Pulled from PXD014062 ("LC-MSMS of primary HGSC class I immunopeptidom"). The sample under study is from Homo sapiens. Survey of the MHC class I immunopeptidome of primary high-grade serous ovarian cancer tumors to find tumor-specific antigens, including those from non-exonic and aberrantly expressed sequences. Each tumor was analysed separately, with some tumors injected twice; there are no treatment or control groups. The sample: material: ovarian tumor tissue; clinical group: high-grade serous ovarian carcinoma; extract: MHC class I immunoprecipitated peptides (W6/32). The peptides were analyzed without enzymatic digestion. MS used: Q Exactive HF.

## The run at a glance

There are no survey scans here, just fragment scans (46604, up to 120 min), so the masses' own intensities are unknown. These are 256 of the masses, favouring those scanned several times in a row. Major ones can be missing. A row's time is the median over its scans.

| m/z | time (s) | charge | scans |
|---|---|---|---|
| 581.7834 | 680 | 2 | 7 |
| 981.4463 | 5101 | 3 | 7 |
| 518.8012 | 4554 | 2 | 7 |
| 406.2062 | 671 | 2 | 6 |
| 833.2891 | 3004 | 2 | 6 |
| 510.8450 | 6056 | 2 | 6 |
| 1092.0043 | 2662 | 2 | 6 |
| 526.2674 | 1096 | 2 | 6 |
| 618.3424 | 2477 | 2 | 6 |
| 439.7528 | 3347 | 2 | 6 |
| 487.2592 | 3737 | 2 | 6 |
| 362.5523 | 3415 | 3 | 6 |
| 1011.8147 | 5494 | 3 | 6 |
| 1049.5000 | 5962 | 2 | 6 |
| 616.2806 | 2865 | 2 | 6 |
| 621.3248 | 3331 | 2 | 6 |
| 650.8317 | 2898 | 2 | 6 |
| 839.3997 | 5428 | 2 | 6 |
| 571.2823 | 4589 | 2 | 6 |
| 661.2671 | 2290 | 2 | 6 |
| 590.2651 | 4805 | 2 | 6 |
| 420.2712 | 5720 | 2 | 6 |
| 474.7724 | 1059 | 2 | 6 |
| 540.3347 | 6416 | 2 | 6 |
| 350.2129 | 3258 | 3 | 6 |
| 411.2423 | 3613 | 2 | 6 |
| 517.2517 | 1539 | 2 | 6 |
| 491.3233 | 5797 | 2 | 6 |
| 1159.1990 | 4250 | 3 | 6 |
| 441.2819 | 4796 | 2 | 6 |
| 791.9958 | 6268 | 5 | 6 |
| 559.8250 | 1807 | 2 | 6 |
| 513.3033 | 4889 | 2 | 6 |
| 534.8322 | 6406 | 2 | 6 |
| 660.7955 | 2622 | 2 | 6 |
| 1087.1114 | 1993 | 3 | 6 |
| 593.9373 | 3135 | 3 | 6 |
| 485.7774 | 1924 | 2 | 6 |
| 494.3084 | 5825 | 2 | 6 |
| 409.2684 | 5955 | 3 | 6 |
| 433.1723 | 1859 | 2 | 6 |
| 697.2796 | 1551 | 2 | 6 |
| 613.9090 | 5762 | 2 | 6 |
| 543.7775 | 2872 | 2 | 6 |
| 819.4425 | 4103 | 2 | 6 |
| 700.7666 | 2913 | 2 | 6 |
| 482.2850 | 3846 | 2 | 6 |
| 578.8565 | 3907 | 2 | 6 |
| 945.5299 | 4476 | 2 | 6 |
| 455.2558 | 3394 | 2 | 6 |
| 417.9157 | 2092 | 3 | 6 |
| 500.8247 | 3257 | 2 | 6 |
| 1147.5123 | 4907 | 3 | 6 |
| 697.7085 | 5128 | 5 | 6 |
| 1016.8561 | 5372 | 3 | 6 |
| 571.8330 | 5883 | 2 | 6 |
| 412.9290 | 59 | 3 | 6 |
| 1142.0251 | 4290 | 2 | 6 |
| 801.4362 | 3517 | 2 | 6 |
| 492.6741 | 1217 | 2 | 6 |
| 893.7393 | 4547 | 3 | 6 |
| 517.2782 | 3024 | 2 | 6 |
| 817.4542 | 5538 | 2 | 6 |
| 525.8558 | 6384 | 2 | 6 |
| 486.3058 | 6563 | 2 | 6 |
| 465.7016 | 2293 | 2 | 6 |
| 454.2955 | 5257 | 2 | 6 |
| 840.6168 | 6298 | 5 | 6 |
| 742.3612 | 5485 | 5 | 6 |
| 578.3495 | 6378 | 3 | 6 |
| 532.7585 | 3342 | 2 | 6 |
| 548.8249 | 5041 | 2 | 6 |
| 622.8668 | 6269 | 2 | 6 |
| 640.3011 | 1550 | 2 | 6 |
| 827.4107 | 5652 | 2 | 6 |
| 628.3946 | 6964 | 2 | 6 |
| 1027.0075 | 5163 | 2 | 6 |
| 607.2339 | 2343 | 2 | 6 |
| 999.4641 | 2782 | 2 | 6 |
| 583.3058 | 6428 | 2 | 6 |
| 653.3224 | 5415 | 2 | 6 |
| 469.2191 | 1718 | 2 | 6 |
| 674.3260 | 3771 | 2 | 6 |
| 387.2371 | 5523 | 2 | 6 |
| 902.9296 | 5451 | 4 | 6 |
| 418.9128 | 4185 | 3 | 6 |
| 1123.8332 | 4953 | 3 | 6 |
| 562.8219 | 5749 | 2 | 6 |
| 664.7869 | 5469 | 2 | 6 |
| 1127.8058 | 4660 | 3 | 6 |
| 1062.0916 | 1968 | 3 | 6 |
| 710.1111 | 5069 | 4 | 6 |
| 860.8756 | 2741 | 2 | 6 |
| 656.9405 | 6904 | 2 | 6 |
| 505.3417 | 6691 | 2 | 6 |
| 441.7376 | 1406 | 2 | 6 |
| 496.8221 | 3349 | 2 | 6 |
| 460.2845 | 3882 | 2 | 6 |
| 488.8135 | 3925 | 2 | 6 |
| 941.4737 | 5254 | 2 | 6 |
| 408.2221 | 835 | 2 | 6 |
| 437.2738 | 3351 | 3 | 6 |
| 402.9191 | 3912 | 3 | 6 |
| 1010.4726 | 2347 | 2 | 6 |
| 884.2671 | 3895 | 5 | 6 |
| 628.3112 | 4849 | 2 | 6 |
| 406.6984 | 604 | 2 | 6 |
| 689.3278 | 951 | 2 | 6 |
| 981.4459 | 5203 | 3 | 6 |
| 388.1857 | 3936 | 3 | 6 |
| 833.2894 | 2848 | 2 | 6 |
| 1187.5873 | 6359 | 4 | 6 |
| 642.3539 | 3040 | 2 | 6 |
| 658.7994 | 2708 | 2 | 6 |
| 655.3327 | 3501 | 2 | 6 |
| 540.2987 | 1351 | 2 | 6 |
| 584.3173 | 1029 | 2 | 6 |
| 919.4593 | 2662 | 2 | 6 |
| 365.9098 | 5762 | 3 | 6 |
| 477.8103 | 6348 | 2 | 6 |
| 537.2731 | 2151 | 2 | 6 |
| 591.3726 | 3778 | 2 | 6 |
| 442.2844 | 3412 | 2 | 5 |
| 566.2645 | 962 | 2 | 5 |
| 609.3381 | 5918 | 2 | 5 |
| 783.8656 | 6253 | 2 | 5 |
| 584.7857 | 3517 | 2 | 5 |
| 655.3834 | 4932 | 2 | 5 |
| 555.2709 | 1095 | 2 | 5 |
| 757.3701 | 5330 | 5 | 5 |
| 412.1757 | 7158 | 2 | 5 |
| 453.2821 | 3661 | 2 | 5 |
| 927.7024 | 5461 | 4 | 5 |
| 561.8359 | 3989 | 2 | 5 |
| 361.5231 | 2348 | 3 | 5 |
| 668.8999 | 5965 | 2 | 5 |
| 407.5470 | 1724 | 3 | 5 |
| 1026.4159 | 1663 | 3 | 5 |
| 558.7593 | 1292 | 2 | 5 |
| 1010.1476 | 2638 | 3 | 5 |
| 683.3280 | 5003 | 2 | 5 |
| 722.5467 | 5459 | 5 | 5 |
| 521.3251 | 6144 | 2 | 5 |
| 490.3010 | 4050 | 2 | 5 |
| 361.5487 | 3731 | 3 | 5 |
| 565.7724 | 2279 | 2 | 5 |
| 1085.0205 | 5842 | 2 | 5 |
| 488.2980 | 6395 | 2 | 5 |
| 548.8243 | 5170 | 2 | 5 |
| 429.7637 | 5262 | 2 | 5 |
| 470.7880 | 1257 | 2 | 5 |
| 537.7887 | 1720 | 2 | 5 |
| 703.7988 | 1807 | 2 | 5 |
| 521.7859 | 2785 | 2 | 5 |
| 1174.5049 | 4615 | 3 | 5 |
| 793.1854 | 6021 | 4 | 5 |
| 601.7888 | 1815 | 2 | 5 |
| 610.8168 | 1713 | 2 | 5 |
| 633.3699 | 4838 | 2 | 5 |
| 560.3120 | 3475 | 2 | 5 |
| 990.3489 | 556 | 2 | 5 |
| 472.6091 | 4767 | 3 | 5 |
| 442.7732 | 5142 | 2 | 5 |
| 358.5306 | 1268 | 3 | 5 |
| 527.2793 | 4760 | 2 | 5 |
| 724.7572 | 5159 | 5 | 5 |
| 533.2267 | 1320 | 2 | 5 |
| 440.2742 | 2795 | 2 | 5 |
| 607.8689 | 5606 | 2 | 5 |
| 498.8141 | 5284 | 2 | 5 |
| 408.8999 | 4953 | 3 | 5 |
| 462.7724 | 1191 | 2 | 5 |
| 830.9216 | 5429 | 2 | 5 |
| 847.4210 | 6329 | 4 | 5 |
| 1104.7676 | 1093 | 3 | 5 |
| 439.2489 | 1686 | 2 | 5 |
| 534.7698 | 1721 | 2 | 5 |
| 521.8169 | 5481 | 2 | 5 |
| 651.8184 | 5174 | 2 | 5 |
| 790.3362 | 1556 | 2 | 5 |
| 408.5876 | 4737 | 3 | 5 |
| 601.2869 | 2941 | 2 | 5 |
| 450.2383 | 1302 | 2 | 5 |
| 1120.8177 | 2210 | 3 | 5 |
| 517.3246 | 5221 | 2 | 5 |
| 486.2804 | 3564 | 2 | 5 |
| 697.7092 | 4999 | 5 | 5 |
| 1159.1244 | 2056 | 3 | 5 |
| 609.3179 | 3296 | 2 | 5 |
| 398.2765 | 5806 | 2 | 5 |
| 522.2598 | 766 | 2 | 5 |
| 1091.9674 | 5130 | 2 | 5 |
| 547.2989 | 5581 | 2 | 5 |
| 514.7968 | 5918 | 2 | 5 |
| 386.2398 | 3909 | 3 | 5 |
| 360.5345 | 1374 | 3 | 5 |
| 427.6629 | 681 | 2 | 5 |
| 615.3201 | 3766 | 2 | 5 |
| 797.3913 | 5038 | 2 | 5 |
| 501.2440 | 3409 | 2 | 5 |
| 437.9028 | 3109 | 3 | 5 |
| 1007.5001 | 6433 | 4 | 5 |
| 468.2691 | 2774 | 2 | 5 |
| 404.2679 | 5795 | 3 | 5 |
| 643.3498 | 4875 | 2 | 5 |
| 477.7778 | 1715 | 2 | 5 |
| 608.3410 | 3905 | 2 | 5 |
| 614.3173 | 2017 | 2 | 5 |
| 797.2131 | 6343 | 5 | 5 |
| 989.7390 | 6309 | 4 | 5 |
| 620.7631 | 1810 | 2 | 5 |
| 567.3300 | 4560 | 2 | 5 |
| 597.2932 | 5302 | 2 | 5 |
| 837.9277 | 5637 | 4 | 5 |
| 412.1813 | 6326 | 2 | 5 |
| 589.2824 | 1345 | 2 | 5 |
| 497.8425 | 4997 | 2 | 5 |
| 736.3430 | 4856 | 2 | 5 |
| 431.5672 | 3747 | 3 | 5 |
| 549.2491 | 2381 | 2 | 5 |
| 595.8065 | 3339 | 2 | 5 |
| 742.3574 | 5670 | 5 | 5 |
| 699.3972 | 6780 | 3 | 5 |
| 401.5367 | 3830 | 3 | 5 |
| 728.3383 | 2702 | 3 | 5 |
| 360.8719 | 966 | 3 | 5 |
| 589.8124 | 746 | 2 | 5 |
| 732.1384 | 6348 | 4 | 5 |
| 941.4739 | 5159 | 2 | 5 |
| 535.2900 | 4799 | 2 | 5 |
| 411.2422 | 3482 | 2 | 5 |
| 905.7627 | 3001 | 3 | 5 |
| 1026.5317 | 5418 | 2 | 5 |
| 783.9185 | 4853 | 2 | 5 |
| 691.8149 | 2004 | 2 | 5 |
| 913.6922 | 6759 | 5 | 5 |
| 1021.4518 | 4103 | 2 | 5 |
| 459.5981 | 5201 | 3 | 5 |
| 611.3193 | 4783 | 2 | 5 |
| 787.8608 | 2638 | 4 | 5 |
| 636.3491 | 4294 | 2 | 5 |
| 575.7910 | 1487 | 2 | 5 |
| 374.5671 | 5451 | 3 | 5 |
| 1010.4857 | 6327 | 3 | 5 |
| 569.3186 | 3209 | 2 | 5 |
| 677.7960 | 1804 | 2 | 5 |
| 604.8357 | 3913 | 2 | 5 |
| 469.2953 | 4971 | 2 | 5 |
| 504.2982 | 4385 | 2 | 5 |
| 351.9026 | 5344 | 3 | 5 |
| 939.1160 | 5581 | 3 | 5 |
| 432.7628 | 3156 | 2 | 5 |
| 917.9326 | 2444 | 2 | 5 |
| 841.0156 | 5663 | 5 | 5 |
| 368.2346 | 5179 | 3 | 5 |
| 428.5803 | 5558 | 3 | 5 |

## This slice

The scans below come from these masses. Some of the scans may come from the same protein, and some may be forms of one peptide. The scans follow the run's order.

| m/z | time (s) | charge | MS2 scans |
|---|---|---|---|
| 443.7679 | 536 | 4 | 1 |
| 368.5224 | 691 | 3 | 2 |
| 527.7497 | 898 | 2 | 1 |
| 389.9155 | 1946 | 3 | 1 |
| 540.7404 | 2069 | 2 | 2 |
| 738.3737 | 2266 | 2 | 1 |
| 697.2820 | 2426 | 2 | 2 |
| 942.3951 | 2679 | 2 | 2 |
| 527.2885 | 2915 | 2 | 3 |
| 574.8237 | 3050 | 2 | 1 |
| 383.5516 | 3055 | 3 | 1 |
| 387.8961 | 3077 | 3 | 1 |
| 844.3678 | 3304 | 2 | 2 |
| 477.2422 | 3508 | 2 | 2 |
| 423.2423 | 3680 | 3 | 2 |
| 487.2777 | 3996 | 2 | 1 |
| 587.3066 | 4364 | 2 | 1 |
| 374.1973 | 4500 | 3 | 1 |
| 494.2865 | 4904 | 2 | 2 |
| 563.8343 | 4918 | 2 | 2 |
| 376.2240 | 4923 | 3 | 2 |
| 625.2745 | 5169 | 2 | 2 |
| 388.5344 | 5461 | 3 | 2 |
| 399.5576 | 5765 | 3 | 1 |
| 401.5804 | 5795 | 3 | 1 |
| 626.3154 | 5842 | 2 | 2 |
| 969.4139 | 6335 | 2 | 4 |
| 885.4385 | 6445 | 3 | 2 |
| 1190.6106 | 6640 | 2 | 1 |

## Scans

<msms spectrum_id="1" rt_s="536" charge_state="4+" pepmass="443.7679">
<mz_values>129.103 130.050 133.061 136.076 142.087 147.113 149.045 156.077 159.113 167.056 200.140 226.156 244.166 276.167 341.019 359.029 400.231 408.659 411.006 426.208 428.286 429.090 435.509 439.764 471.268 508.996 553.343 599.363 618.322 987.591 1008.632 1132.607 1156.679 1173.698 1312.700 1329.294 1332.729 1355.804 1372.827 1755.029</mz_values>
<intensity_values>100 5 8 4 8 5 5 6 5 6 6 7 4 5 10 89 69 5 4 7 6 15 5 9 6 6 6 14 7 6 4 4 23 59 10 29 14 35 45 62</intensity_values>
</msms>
Call: RKDAKSVKIKKNKDN (confidence 99%)
From: Large ribosomal subunit protein eL38 (RPL38, P63173)
Annotated peaks: 133.061: y1; 618.322: y5; 987.591: y8; 1173.698: y10; 1372.827: y12; 400.231: b3; 471.268: b4; 599.363: b5; 428.286: b11 3+; 508.996: b13 3+; 1156.679: y10-NH3; 1355.804: y12-NH3; 1008.632: b9-H2O

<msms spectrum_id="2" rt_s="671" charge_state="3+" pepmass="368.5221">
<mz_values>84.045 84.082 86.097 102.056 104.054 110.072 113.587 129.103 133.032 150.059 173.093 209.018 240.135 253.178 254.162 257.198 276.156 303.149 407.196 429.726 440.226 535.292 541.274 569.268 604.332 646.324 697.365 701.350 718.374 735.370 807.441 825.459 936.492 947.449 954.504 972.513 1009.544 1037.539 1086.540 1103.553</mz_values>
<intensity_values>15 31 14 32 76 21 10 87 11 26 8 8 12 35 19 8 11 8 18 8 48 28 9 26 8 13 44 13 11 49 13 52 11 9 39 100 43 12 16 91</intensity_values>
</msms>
Call: RPDAEKKEM (confidence 99%)
From: Actin-related protein 2/3 complex subunit 2 (ARPC2, O15144)
Annotated peaks: 150.059: y1; 407.196: y3; 535.292: y4; 735.370: y6; 947.449: y8; 254.162: b2; 440.226: b4; 569.268: b5; 697.365: b6; 825.459: b7; 954.504: b8; 646.324: y5-H2O; 807.441: b7-H2O; 936.492: b8-H2O; 541.274: a5; 1103.553: parent; 257.198: int. KK; 84.045: imm E-H2O; 84.082: imm K-NH3; 102.056: imm E; 104.054: imm M

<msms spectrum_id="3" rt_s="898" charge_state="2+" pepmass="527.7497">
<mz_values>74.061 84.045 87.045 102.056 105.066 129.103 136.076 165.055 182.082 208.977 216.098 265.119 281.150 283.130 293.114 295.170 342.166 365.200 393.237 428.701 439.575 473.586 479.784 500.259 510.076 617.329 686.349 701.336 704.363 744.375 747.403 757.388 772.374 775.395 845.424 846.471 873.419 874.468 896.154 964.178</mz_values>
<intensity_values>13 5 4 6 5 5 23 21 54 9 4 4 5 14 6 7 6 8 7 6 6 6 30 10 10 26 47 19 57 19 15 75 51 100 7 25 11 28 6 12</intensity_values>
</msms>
Call: RSQQSNATY (confidence 99%)
From: Nuclear receptor ROR-alpha (RORA, P35398)
Annotated peaks: 182.082: y1; 283.130: y2; 500.259: b4; 701.336: b6; 772.374: b7; 873.419: b8; 265.119: y2-H2O; 342.166: b6-H2O 2+; 428.701: b8-NH3 2+; 744.375: a7; 845.424: a8; 74.061: imm T; 84.045: imm Q-NH3; 136.076: imm Y

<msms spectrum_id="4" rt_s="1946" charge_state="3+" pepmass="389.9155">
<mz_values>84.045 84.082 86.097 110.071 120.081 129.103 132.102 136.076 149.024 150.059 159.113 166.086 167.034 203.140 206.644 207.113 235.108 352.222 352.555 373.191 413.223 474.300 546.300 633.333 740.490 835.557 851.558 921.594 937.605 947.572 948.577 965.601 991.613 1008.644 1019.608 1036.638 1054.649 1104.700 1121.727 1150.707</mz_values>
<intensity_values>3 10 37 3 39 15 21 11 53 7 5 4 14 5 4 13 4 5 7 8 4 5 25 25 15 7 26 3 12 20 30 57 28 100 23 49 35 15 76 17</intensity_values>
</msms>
Call: RVRPLTKNAL (confidence 70%)
From: Phosphorylase b kinase gamma catalytic chain, liver/testis isoform (PHKG2, P15735), if the peptide is right
Annotated peaks: 132.102: y1; 203.140: y2; 206.644: b3 2+; 851.558: b7; 965.601: b8; 1036.638: b9; 948.577: b8-NH3; 474.300: b8-H2O 2+; 1019.608: b9-NH3; 937.605: a8; 1008.644: a9; 84.082: imm K-NH3; 86.097: imm L/I

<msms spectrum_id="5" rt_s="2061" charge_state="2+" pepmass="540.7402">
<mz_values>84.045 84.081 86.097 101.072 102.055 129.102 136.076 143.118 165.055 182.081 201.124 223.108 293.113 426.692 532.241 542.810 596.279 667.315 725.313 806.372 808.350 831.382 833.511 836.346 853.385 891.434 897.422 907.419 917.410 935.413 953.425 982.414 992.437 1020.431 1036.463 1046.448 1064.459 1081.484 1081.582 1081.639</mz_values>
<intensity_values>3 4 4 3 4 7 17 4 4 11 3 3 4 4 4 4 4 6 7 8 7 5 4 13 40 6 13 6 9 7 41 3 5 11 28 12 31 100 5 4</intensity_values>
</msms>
Call: YSYAGGRGSY (confidence 80%)
From: Heterogeneous nuclear ribonucleoprotein K (HNRNPK, P61978), if the peptide is right
Annotated peaks: 182.081: y1; 596.279: y6; 667.315: y7; 917.410: y9; 223.108: a2; 136.076: imm Y

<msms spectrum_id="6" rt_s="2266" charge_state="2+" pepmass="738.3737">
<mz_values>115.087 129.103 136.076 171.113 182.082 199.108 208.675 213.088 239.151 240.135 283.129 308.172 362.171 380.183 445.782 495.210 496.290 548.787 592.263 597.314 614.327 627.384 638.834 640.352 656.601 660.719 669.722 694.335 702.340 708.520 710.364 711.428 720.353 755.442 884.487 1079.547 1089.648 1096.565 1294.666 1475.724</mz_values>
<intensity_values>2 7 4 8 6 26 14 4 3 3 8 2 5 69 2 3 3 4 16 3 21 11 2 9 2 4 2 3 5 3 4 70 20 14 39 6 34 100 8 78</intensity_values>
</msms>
Call: KQKEIQEPDPTY (confidence 99%)
From: SWI/SNF-related matrix-associated actin-dependent regulator of chromatin subfamily A member 5 (SMARCA5, O60264)
Annotated peaks: 182.082: y1; 283.129: y2; 380.183: y3; 495.210: y4; 592.263: y5; 627.384: b5; 755.442: b6; 884.487: b7; 1096.565: b9; 548.787: b9 2+; 597.314: b10 2+; 1294.666: b11; 362.171: y3-H2O; 239.151: b2-H2O; 240.135: b2-NH3; 496.290: b4-H2O; 1079.547: b9-NH3; 638.834: b11-H2O 2+; 171.113: int. PT-CO; 199.108: int. PT; 213.088: int. PD; 136.076: imm Y

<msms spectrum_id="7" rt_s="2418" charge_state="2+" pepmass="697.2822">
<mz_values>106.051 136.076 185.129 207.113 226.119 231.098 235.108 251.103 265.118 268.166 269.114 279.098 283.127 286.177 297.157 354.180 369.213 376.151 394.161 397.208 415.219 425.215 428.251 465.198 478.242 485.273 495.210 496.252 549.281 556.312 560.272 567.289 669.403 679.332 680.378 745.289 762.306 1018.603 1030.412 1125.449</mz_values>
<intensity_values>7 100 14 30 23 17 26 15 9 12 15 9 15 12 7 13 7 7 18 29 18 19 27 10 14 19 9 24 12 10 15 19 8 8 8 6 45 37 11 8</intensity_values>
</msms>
Call: AYEPQGGSGYDYS (confidence 90%)
From: Heterogeneous nuclear ribonucleoprotein K (HNRNPK, P61978)
Annotated peaks: 106.051: y1; 269.114: y2; 1030.412: y10; 235.108: b2; 1125.449: b11; 251.103: y2-H2O; 207.113: a2; 136.076: imm Y

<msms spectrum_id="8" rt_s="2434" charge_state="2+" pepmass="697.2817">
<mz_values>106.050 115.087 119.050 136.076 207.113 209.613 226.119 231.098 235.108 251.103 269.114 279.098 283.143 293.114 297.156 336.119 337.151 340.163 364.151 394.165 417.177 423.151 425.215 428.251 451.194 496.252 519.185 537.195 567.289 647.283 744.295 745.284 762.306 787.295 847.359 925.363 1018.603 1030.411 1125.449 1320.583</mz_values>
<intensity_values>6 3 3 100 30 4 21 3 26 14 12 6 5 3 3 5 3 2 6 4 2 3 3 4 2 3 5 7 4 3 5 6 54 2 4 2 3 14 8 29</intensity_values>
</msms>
The same precursor as scan 7 and at about the same time. Shared peaks include scan 7's b2, b11, y1, y2 and y10.
Call: AYEPQGGSGYDYS (confidence 90%)
From: Heterogeneous nuclear ribonucleoprotein K (HNRNPK, P61978)
Annotated peaks: 106.050: y1; 269.114: y2; 1030.411: y10; 235.108: b2; 364.151: b3; 847.359: b9; 1125.449: b11; 251.103: y2-H2O; 787.295: y8-H2O; 207.113: a2; 226.119: int. PQ; 279.098: int. YD; 283.143: int. PQG; 293.114: int. YE; 336.119: int. GYD; 340.163: int. PQGG; 423.151: int. SGYD; 136.076: imm Y

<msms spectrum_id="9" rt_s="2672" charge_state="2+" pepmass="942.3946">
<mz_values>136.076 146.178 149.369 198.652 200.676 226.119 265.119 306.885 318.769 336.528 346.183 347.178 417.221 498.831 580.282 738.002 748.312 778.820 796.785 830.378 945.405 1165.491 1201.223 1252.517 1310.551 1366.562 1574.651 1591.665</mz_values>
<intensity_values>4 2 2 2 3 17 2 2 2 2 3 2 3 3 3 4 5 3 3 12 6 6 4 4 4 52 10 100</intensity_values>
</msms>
Call: YEPQGGSGYDYSYAGGRG (confidence 99%)
From: Heterogeneous nuclear ribonucleoprotein K (HNRNPK, P61978)
Annotated peaks: 346.183: y4; 417.221: y5; 580.282: y6; 830.378: y8; 945.405: y9; 1165.491: y11; 1252.517: y12; 1366.562: y14; 1591.665: y16; 1574.651: y16-NH3; 265.119: a2; 226.119: int. PQ; 136.076: imm Y

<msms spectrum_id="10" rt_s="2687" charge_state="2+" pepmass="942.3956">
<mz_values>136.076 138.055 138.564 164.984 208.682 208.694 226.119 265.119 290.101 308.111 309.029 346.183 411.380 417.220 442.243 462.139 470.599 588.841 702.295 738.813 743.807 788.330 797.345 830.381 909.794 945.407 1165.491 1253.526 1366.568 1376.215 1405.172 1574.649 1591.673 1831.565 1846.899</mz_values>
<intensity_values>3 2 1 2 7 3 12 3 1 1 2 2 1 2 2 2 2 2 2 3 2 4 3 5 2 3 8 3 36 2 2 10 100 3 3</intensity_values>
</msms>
The same precursor as scan 9 and at about the same time. The peaks in common include that scan's y4, y5, y8, y9, y11, y14 and y16.
Call: YEPQGGSGYDYSYAGGRG (confidence 90%)
From: Heterogeneous nuclear ribonucleoprotein K (HNRNPK, P61978)
Annotated peaks: 346.183: y4; 417.220: y5; 830.381: y8; 945.407: y9; 1165.491: y11; 1366.568: y14; 1591.673: y16; 738.813: y15-H2O 2+; 1574.649: y16-NH3; 265.119: a2; 226.119: int. PQ; 136.076: imm Y

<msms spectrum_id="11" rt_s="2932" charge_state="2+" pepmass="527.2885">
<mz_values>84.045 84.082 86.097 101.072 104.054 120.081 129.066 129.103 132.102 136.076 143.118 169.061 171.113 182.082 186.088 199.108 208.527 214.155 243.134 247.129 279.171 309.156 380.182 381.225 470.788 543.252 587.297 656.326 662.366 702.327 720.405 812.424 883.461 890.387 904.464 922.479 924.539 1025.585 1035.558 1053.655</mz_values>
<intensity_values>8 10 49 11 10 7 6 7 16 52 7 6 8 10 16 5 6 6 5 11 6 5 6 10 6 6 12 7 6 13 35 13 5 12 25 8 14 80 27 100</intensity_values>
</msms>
Call: QIRPPSQDL (confidence 99%)
From: Endoplasmic reticulum mannosyl-oligosaccharide 1,2-alpha-mannosidase (MAN1B1, Q9UKM7)
Annotated peaks: 132.102: y1; 247.129: y2; 656.326: y6; 812.424: y7; 922.479: b8; 381.225: b3-NH3; 662.366: b6-NH3; 904.464: b8-H2O; 101.072: a1; 214.155: a2; 84.045: imm Q-NH3; 86.097: imm L/I

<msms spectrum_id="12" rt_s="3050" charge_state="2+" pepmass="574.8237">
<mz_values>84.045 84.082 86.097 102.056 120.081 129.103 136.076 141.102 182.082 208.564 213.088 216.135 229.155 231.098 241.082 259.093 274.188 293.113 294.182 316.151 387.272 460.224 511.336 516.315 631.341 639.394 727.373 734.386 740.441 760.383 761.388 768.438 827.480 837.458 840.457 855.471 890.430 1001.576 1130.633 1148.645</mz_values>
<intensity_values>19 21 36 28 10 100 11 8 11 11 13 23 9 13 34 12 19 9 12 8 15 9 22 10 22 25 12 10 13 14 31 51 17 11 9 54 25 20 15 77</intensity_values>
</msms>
Call: RQLIQESKF (confidence 99%)
From: Protein Red (IK, Q13123)
Annotated peaks: 294.182: y2; 511.336: b4; 639.394: b5; 768.438: b6; 855.471: b7; 837.458: b7-H2O; 740.441: a6; 827.480: a7; 1148.645: parent; 84.045: imm E-H2O; 84.082: imm K-NH3; 86.097: imm L/I; 102.056: imm E; 120.081: imm F

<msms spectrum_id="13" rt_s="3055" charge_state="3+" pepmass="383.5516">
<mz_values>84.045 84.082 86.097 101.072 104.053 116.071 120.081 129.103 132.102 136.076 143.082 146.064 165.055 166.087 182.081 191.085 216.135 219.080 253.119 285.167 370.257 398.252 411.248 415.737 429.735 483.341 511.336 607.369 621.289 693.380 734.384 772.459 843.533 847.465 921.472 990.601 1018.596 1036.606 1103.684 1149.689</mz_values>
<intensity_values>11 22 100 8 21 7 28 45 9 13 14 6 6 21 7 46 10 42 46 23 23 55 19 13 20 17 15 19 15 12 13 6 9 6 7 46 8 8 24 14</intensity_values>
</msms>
Call: RQLIQESKF (confidence 98%)
From: Protein Red (IK, Q13123)
Annotated peaks: 166.087: y1; 285.167: b2; 398.252: b3; 511.336: b4; 621.289: y5-NH3; 734.384: y6-NH3; 847.465: y7-NH3; 370.257: a3; 483.341: a4; 84.045: imm E-H2O; 84.082: imm K-NH3; 86.097: imm L/I; 101.072: imm Q; 120.081: imm F

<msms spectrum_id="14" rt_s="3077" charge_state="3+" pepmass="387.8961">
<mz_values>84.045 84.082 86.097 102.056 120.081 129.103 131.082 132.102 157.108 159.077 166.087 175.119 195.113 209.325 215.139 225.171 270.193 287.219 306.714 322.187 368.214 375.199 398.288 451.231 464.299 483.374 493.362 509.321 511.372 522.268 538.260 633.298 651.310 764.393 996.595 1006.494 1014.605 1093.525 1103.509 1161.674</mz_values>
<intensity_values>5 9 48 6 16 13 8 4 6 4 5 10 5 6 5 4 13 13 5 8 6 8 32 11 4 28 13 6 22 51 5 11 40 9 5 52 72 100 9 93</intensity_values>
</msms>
Call: RIKLEAERF (confidence 99%)
From: Serine--tRNA ligase, cytoplasmic (SARS1, P49591)
Annotated peaks: 166.087: y1; 322.187: y2; 451.231: y3; 522.268: y4; 651.310: y5; 764.393: y6; 270.193: b2; 398.288: b3; 511.372: b4; 996.595: b8; 633.298: y5-H2O; 493.362: b4-H2O; 483.374: a4; 1161.674: parent; 84.045: imm E-H2O; 84.082: imm K-NH3; 86.097: imm L/I; 102.056: imm E; 120.081: imm F

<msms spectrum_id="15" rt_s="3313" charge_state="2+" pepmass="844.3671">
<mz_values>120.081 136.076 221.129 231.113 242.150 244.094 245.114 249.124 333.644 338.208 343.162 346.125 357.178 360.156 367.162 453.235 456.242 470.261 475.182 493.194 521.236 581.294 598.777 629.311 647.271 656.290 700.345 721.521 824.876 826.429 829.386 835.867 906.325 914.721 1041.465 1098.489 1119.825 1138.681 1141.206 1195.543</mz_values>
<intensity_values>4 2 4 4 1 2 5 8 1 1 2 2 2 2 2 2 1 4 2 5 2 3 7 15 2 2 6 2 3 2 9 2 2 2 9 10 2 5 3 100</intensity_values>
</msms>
Call: FTEDPGPDEAPRMPE (confidence 99%)
From: Cellular tumor antigen p53 (TP53, P04637)
Annotated peaks: 245.114: y2; 629.311: y5; 700.345: y6; 829.386: y7; 1041.465: y9; 521.236: y9 2+; 1098.489: y10; 1195.543: y11; 249.124: b2; 493.194: b4; 647.271: b6; 231.113: b2-H2O; 360.156: b3-H2O; 475.182: b4-H2O; 221.129: a2; 346.125: int. TED; 367.162: int. DPGP; 456.242: int. APRM; 120.081: imm F

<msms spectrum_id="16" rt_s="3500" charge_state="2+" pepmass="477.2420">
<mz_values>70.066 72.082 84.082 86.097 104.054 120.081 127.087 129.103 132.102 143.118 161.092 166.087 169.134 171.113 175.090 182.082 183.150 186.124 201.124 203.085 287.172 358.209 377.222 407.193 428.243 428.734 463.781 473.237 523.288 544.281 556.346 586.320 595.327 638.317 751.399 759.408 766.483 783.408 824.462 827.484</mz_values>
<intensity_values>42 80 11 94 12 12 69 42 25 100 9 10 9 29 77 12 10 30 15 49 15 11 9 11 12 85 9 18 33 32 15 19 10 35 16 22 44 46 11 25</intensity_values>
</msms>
Call: AMIDTGKAF (confidence 99%)
From: Arf-GAP with coiled-coil, ANK repeat and PH domain-containing protein 2 (ACAP2, Q15057)
Annotated peaks: 166.087: y1; 523.288: y5; 638.317: y6; 751.399: y7; 203.085: b2; 175.090: a2; 287.172: int. TGK; 358.209: int. TGKA; 84.082: imm K-NH3; 86.097: imm L/I; 104.054: imm M; 120.081: imm F

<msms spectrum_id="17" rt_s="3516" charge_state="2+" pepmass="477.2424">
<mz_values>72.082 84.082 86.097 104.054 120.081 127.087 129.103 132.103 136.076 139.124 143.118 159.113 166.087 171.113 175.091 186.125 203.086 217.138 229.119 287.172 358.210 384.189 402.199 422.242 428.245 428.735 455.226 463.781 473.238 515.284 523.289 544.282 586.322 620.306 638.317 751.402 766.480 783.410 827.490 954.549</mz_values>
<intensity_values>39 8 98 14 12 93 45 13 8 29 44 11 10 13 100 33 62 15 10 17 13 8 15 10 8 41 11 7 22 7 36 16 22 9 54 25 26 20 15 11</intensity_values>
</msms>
The same precursor as scan 16 and at about the same time. The peaks in common include that scan's b2, y1, y5, y6 and y7.
Call: AMIDTGKAF (confidence 99%)
From: Arf-GAP with coiled-coil, ANK repeat and PH domain-containing protein 2 (ACAP2, Q15057)
Annotated peaks: 166.087: y1; 422.242: y4; 523.289: y5; 638.317: y6; 751.402: y7; 203.086: b2; 620.306: y6-H2O; 175.091: a2; 186.125: int. GK; 229.119: int. ID; 287.172: int. TGK; 358.210: int. TGKA; 402.199: int. DTGK; 84.082: imm K-NH3; 86.097: imm L/I; 104.054: imm M; 120.081: imm F

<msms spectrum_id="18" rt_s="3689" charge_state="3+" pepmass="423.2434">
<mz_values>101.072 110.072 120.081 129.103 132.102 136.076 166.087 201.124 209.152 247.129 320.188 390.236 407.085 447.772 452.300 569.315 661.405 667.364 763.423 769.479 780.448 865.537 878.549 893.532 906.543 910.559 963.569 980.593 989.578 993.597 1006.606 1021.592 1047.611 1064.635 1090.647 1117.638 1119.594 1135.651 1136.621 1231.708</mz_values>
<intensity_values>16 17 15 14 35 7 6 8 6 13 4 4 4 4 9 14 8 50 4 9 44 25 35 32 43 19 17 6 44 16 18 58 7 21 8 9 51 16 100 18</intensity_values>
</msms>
Call: RPRQEIIQDL (confidence 99%)
From: Protein argonaute-3 (AGO3, Q9H9G7)
Annotated peaks: 132.102: y1; 247.129: y2; 667.364: b5; 780.448: b6; 893.532: b7; 1021.592: b8; 1136.621: b9; 763.423: b6-NH3; 1119.594: b9-NH3; 865.537: a7; 993.597: a8; 101.072: imm Q

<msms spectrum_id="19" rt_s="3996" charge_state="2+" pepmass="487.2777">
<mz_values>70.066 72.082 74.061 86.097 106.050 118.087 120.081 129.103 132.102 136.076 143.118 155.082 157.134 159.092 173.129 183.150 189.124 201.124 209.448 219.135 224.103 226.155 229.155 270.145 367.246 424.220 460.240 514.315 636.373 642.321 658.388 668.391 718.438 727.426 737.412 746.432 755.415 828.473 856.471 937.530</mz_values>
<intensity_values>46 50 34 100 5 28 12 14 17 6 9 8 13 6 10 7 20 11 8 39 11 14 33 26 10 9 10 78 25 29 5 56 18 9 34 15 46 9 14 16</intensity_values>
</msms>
Call: RPLFPGSTV (confidence 99%)
From: Cyclin-dependent kinase 18 (CDK18, Q07002) (or a close relative)
Annotated peaks: 118.087: y1; 219.135: y2; 460.240: y5; 367.246: b3; 514.315: b4; 668.391: b6; 856.471: b8; 201.124: y2-H2O; 737.412: b7-H2O; 828.473: a8; 155.082: int. PG; 70.066: imm P; 72.082: imm V; 74.061: imm T; 86.097: imm L/I; 120.081: imm F

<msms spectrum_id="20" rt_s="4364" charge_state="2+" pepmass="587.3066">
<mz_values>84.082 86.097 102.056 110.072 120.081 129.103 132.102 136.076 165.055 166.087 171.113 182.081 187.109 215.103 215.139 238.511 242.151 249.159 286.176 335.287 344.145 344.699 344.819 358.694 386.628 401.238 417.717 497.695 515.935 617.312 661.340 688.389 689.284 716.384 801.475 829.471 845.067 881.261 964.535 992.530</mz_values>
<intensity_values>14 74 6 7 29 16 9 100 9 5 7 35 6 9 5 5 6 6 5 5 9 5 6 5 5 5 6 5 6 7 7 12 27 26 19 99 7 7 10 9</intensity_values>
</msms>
Call: GQFRQVLYY (confidence 95%)
From: Protein argonaute-3 (AGO3, Q9H9G7)
Annotated peaks: 182.081: y1; 617.312: b5; 716.384: b6; 358.694: b6 2+; 829.471: b7; 992.530: b8; 688.389: a6; 801.475: a7; 964.535: a8; 86.097: imm L/I; 120.081: imm F; 136.076: imm Y

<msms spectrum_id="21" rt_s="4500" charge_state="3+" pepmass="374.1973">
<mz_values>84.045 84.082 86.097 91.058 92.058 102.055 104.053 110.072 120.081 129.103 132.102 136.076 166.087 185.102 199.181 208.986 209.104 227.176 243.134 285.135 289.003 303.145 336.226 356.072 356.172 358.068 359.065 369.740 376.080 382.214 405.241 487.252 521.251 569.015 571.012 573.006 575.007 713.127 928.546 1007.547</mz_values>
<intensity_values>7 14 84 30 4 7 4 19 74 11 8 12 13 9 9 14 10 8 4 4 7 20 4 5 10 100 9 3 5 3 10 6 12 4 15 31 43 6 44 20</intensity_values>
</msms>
Call: KQTELFAHF (confidence 99%)
From: SWI/SNF-related matrix-associated actin-dependent regulator of chromatin subfamily A member 5 (SMARCA5, O60264) (or a close relative)
Annotated peaks: 166.087: y1; 303.145: y2; 521.251: y4; 487.252: b4; 285.135: y2-H2O; 356.172: y3-H2O; 84.045: imm E-H2O; 84.082: imm K-NH3; 86.097: imm L/I; 102.055: imm E; 110.072: imm H; 120.081: imm F

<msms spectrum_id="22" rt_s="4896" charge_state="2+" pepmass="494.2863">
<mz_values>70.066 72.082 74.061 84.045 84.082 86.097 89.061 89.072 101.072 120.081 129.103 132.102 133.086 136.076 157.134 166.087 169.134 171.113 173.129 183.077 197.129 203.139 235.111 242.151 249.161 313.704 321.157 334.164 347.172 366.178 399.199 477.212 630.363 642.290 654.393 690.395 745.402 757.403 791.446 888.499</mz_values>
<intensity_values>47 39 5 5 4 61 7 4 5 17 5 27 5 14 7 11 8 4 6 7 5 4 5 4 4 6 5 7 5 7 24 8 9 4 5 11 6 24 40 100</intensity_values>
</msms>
Call: VPTLRSVCL (confidence 99%)
From: SWI/SNF-related matrix-associated actin-dependent regulator of chromatin subfamily A member 5 (SMARCA5, O60264)
Annotated peaks: 132.102: y1; 235.111: y2; 690.395: y6; 791.446: y7; 888.499: y8; 197.129: b2; 654.393: b6; 169.134: a2; 70.066: imm P; 72.082: imm V; 74.061: imm T; 86.097: imm L/I

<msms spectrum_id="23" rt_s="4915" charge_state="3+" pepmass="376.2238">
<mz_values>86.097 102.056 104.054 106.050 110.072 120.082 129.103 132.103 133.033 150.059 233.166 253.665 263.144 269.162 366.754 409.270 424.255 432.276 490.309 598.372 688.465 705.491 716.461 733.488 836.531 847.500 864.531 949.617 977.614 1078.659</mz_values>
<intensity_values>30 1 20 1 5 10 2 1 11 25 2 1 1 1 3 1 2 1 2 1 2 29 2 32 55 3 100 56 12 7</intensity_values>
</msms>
Call: RLRPPIMIM (confidence 90%)
From: Lanosterol 14-alpha demethylase (CYP51A1, Q16850)
Annotated peaks: 150.059: y1; 263.144: y2; 733.488: b6; 864.531: b7; 977.614: b8; 409.270: b3-NH3; 253.665: b4-NH3 2+; 716.461: b6-NH3; 847.500: b7-NH3; 424.255: b7-NH3 2+; 705.491: a6; 836.531: a7; 949.617: a8; 86.097: imm L/I; 104.054: imm M

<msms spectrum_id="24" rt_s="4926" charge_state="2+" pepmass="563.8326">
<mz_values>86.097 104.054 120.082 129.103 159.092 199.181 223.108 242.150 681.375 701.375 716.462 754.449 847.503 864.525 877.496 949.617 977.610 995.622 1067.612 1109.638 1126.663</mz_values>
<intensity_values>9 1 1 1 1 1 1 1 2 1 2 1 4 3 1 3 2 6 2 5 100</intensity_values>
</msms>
Call: RLRPPIMIM (confidence 90%)
From: Lanosterol 14-alpha demethylase (CYP51A1, Q16850)
Annotated peaks: 701.375: y6; 864.525: b7; 977.610: b8; 716.462: b6-NH3; 847.503: b7-NH3; 949.617: a8; 1126.663: parent; 86.097: imm L/I; 104.054: imm M

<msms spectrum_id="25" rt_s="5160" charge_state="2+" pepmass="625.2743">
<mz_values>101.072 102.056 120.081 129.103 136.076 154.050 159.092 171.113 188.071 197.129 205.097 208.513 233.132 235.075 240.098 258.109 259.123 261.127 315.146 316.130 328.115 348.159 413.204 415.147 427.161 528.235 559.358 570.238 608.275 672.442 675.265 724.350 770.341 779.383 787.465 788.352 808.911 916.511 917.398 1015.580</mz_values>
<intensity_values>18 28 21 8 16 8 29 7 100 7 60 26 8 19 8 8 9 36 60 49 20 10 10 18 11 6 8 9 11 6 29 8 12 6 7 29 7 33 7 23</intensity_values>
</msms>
Call: M[Oxidation]LSPDDIEQW (confidence 99%)
From: Cellular tumor antigen p53 (TP53, P04637)
Annotated peaks: 205.097: y1; 261.127: b2; 348.159: b3; 675.265: b6; 788.352: b7; 917.398: b8; 315.146: y2-H2O; 316.130: y2-NH3; 197.129: b2-CH4SO; 724.350: b7-CH4SO; 770.341: b7-H2O; 233.132: a2; 328.115: int. PDD; 413.204: int. LSPD; 415.147: int. SPDD; 570.238: int. PDDIE; 101.072: imm Q; 102.056: imm E; 159.092: imm W

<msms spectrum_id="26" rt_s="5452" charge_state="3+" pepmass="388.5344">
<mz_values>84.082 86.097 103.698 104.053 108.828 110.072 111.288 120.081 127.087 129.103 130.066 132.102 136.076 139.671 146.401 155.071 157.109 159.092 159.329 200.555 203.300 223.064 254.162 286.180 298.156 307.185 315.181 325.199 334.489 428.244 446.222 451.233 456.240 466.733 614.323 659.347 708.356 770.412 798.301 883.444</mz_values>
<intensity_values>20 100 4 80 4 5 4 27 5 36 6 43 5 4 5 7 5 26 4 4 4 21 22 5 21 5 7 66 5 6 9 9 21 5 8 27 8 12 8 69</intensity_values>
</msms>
Call: RPAMWKMML (confidence 99%)
From: Protein argonaute-3 (AGO3, Q9H9G7) (or a close relative)
Annotated peaks: 132.102: y1; 708.356: y5; 254.162: b2; 325.199: b3; 456.240: b4; 770.412: b6; 451.233: b7 2+; 307.185: b3-H2O; 883.444: b7-H2O; 428.244: a4; 315.181: int. WK; 446.222: int. MWK; 84.082: imm K-NH3; 86.097: imm L/I; 104.053: imm M; 159.092: imm W

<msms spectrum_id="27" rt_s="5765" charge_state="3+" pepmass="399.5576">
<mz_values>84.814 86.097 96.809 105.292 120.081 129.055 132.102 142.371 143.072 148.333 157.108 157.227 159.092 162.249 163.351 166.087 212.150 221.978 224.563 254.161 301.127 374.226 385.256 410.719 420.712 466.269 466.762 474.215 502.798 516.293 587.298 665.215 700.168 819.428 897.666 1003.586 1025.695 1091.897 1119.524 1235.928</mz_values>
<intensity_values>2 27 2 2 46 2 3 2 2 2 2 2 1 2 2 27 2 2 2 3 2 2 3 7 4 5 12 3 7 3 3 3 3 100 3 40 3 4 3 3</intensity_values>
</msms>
Call: RPFFRDIVF (confidence 98%)
From: Mitochondrial sodium/calcium exchanger protein (SLC8B1, Q6J4K2)
Annotated peaks: 166.087: y1; 254.161: b2; 819.428: b6; 466.762: b7 2+; 516.293: b8 2+; 86.097: imm L/I; 120.081: imm F

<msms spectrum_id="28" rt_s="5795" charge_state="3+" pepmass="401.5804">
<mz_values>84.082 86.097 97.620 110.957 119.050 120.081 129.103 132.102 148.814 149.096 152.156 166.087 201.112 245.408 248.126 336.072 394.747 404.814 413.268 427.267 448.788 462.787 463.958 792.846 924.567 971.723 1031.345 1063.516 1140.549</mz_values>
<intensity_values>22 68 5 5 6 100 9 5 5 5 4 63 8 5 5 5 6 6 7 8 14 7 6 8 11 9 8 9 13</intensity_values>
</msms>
Call: KQIDRVLALF (confidence 75%)
From: Hexokinase HKDC1 (HKDC1, Q2TB90), if the peptide is right
Annotated peaks: 166.087: y1; 427.267: b7 2+; 924.567: b8; 462.787: b8 2+; 84.082: imm K-NH3; 86.097: imm L/I; 120.081: imm F

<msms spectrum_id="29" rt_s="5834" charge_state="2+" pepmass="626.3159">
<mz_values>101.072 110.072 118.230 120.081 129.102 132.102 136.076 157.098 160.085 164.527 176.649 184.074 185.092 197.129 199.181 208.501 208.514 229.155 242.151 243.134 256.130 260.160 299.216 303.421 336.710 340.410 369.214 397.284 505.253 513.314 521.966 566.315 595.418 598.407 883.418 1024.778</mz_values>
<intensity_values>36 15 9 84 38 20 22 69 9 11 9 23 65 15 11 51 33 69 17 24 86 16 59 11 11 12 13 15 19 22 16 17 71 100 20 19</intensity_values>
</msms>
Call: SPALNKMFCQL (confidence 99%)
From: Cellular tumor antigen p53 (TP53, P04637)
Annotated peaks: 132.102: y1; 260.160: y2; 883.418: y7; 185.092: b2; 256.130: b3; 369.214: b4; 242.151: y2-H2O; 243.134: y2-NH3; 157.098: a2; 101.072: imm Q; 120.081: imm F

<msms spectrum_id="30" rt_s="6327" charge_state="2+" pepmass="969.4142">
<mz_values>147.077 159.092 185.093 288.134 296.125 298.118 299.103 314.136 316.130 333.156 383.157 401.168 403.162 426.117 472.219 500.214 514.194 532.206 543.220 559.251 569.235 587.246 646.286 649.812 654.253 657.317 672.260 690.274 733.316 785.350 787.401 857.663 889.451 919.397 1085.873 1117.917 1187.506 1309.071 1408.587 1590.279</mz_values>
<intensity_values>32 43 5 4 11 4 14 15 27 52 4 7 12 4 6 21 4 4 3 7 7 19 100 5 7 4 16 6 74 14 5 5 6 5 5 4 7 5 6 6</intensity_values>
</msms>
Call: ETWDSAIDTWSPSEWQ (confidence 90%)
From: Heterogeneous nuclear ribonucleoprotein K (HNRNPK, P61978)
Annotated peaks: 147.077: y1; 333.156: y2; 646.286: y5; 733.316: y6; 919.397: y7; 532.206: b4; 690.274: b6; 316.130: y2-NH3; 514.194: b4-H2O; 672.260: b6-H2O; 785.350: b7-H2O; 1187.506: b10-H2O; 185.093: int. SP; 288.134: int. TW; 296.125: int. PSE-H2O; 314.136: int. PSE; 401.168: int. SPSE; 403.162: int. TWD; 472.219: int. TWSP; 500.214: int. PSEW; 159.092: imm W

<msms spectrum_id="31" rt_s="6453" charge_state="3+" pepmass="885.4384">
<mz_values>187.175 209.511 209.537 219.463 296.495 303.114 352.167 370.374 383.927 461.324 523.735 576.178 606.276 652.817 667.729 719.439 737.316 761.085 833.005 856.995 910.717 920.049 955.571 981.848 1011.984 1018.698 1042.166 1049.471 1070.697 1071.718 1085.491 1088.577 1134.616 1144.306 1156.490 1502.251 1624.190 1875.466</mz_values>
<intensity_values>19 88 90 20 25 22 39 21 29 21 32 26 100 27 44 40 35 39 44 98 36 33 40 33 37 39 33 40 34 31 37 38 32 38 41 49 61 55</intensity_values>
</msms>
Call: no reliable match

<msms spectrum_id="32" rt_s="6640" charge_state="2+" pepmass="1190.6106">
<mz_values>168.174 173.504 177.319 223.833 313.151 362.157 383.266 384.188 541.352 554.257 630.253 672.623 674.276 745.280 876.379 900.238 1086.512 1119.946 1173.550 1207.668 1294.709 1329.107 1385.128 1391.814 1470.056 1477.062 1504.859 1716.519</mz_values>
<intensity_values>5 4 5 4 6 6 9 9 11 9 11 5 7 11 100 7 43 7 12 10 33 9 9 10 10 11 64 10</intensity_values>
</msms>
Call: WKLLPENNVLSPLPSQAMDDL (confidence 90%)
From: Cellular tumor antigen p53 (TP53, P04637)
Annotated peaks: 362.157: y3; 876.379: y8; 1086.512: y10; 1173.550: y11; 541.352: b4; 1294.709: b11; 1504.859: b13; 674.276: y6-H2O; 313.151: int. PSQ; 384.188: int. PSQA; 554.257: int. PENNV; 630.253: int. PSQAMD

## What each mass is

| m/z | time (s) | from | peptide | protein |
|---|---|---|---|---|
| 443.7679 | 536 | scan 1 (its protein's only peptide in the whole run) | RKDAKSVKIKKNKDN | RPL38 (rests on one peptide) |
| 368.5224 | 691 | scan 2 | RPDAEKKEM | ARPC2 |
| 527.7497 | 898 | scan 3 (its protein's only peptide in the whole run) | RSQQSNATY | RORA (rests on one peptide) |
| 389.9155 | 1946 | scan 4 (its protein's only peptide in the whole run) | RVRPLTKNAL (uncertain) | PHKG2, if the peptide is right (rests on one peptide) |
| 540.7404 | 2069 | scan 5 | YSYAGGRGSY (uncertain) | HNRNPK, if the peptide is right |
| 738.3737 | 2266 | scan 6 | KQKEIQEPDPTY | SMARCA5 |
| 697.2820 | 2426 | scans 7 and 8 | AYEPQGGSGYDYS | HNRNPK |
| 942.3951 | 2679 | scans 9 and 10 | YEPQGGSGYDYSYAGGRG | HNRNPK |
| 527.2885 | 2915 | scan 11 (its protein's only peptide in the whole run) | QIRPPSQDL | MAN1B1 (rests on one peptide) |
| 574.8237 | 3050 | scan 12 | RQLIQESKF | IK |
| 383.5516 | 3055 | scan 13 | RQLIQESKF | IK |
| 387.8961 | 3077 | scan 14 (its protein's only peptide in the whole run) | RIKLEAERF | SARS1 (rests on one peptide) |
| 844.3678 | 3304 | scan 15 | FTEDPGPDEAPRMPE | TP53 |
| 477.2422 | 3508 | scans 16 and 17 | AMIDTGKAF | ACAP2 |
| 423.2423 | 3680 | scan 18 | RPRQEIIQDL | AGO3 |
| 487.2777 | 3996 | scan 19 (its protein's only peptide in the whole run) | RPLFPGSTV | CDK18 (or a close relative) (rests on one peptide) |
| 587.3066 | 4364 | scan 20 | GQFRQVLYY | AGO3 |
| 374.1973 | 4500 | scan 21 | KQTELFAHF | SMARCA5 (or a close relative) |
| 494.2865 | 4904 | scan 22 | VPTLRSVCL | SMARCA5 |
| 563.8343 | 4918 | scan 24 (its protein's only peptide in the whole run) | RLRPPIMIM | CYP51A1 (rests on one peptide) |
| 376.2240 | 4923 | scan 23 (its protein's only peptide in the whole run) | RLRPPIMIM | CYP51A1 (rests on one peptide) |
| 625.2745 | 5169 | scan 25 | M[Oxidation]LSPDDIEQW | TP53 |
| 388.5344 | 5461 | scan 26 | RPAMWKMML | AGO3 (or a close relative) |
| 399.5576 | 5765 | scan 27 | RPFFRDIVF | SLC8B1 |
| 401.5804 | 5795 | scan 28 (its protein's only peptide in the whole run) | KQIDRVLALF (uncertain) | HKDC1, if the peptide is right (rests on one peptide) |
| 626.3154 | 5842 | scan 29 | SPALNKMFCQL | TP53 |
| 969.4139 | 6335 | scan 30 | ETWDSAIDTWSPSEWQ | HNRNPK |
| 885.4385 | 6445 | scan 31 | unknown | - |
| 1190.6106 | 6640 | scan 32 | WKLLPENNVLSPLPSQAMDDL | TP53 |

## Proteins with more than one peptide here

- Scans 6, 21 and 22: 3 peptides of SWI/SNF-related matrix-associated actin-dependent regulator of chromatin subfamily A member 5 (SMARCA5, O60264). These scans cover residues 69-80, 97-105 and 252-260 of its 1052 residues. 1 of the peptides could also come from a close relative.
- Scans 7, 8, 9, 10 and 30: 3 peptides of Heterogeneous nuclear ribonucleoprotein K (HNRNPK, P61978). These scans cover residues 343-358 and 360-378 of its 463 residues. Scan 5 may belong here too.
- Scans 15, 25, 29 and 32: 4 peptides of Cellular tumor antigen p53 (TP53, P04637). These scans cover residues 23-68 and 127-137 of its 393 residues.
- Scans 18, 20 and 26: 3 peptides of Protein argonaute-3 (AGO3, Q9H9G7). These scans cover residues 208-216, 634-643 and 675-683 of its 860 residues. 1 of the peptides could also come from a close relative.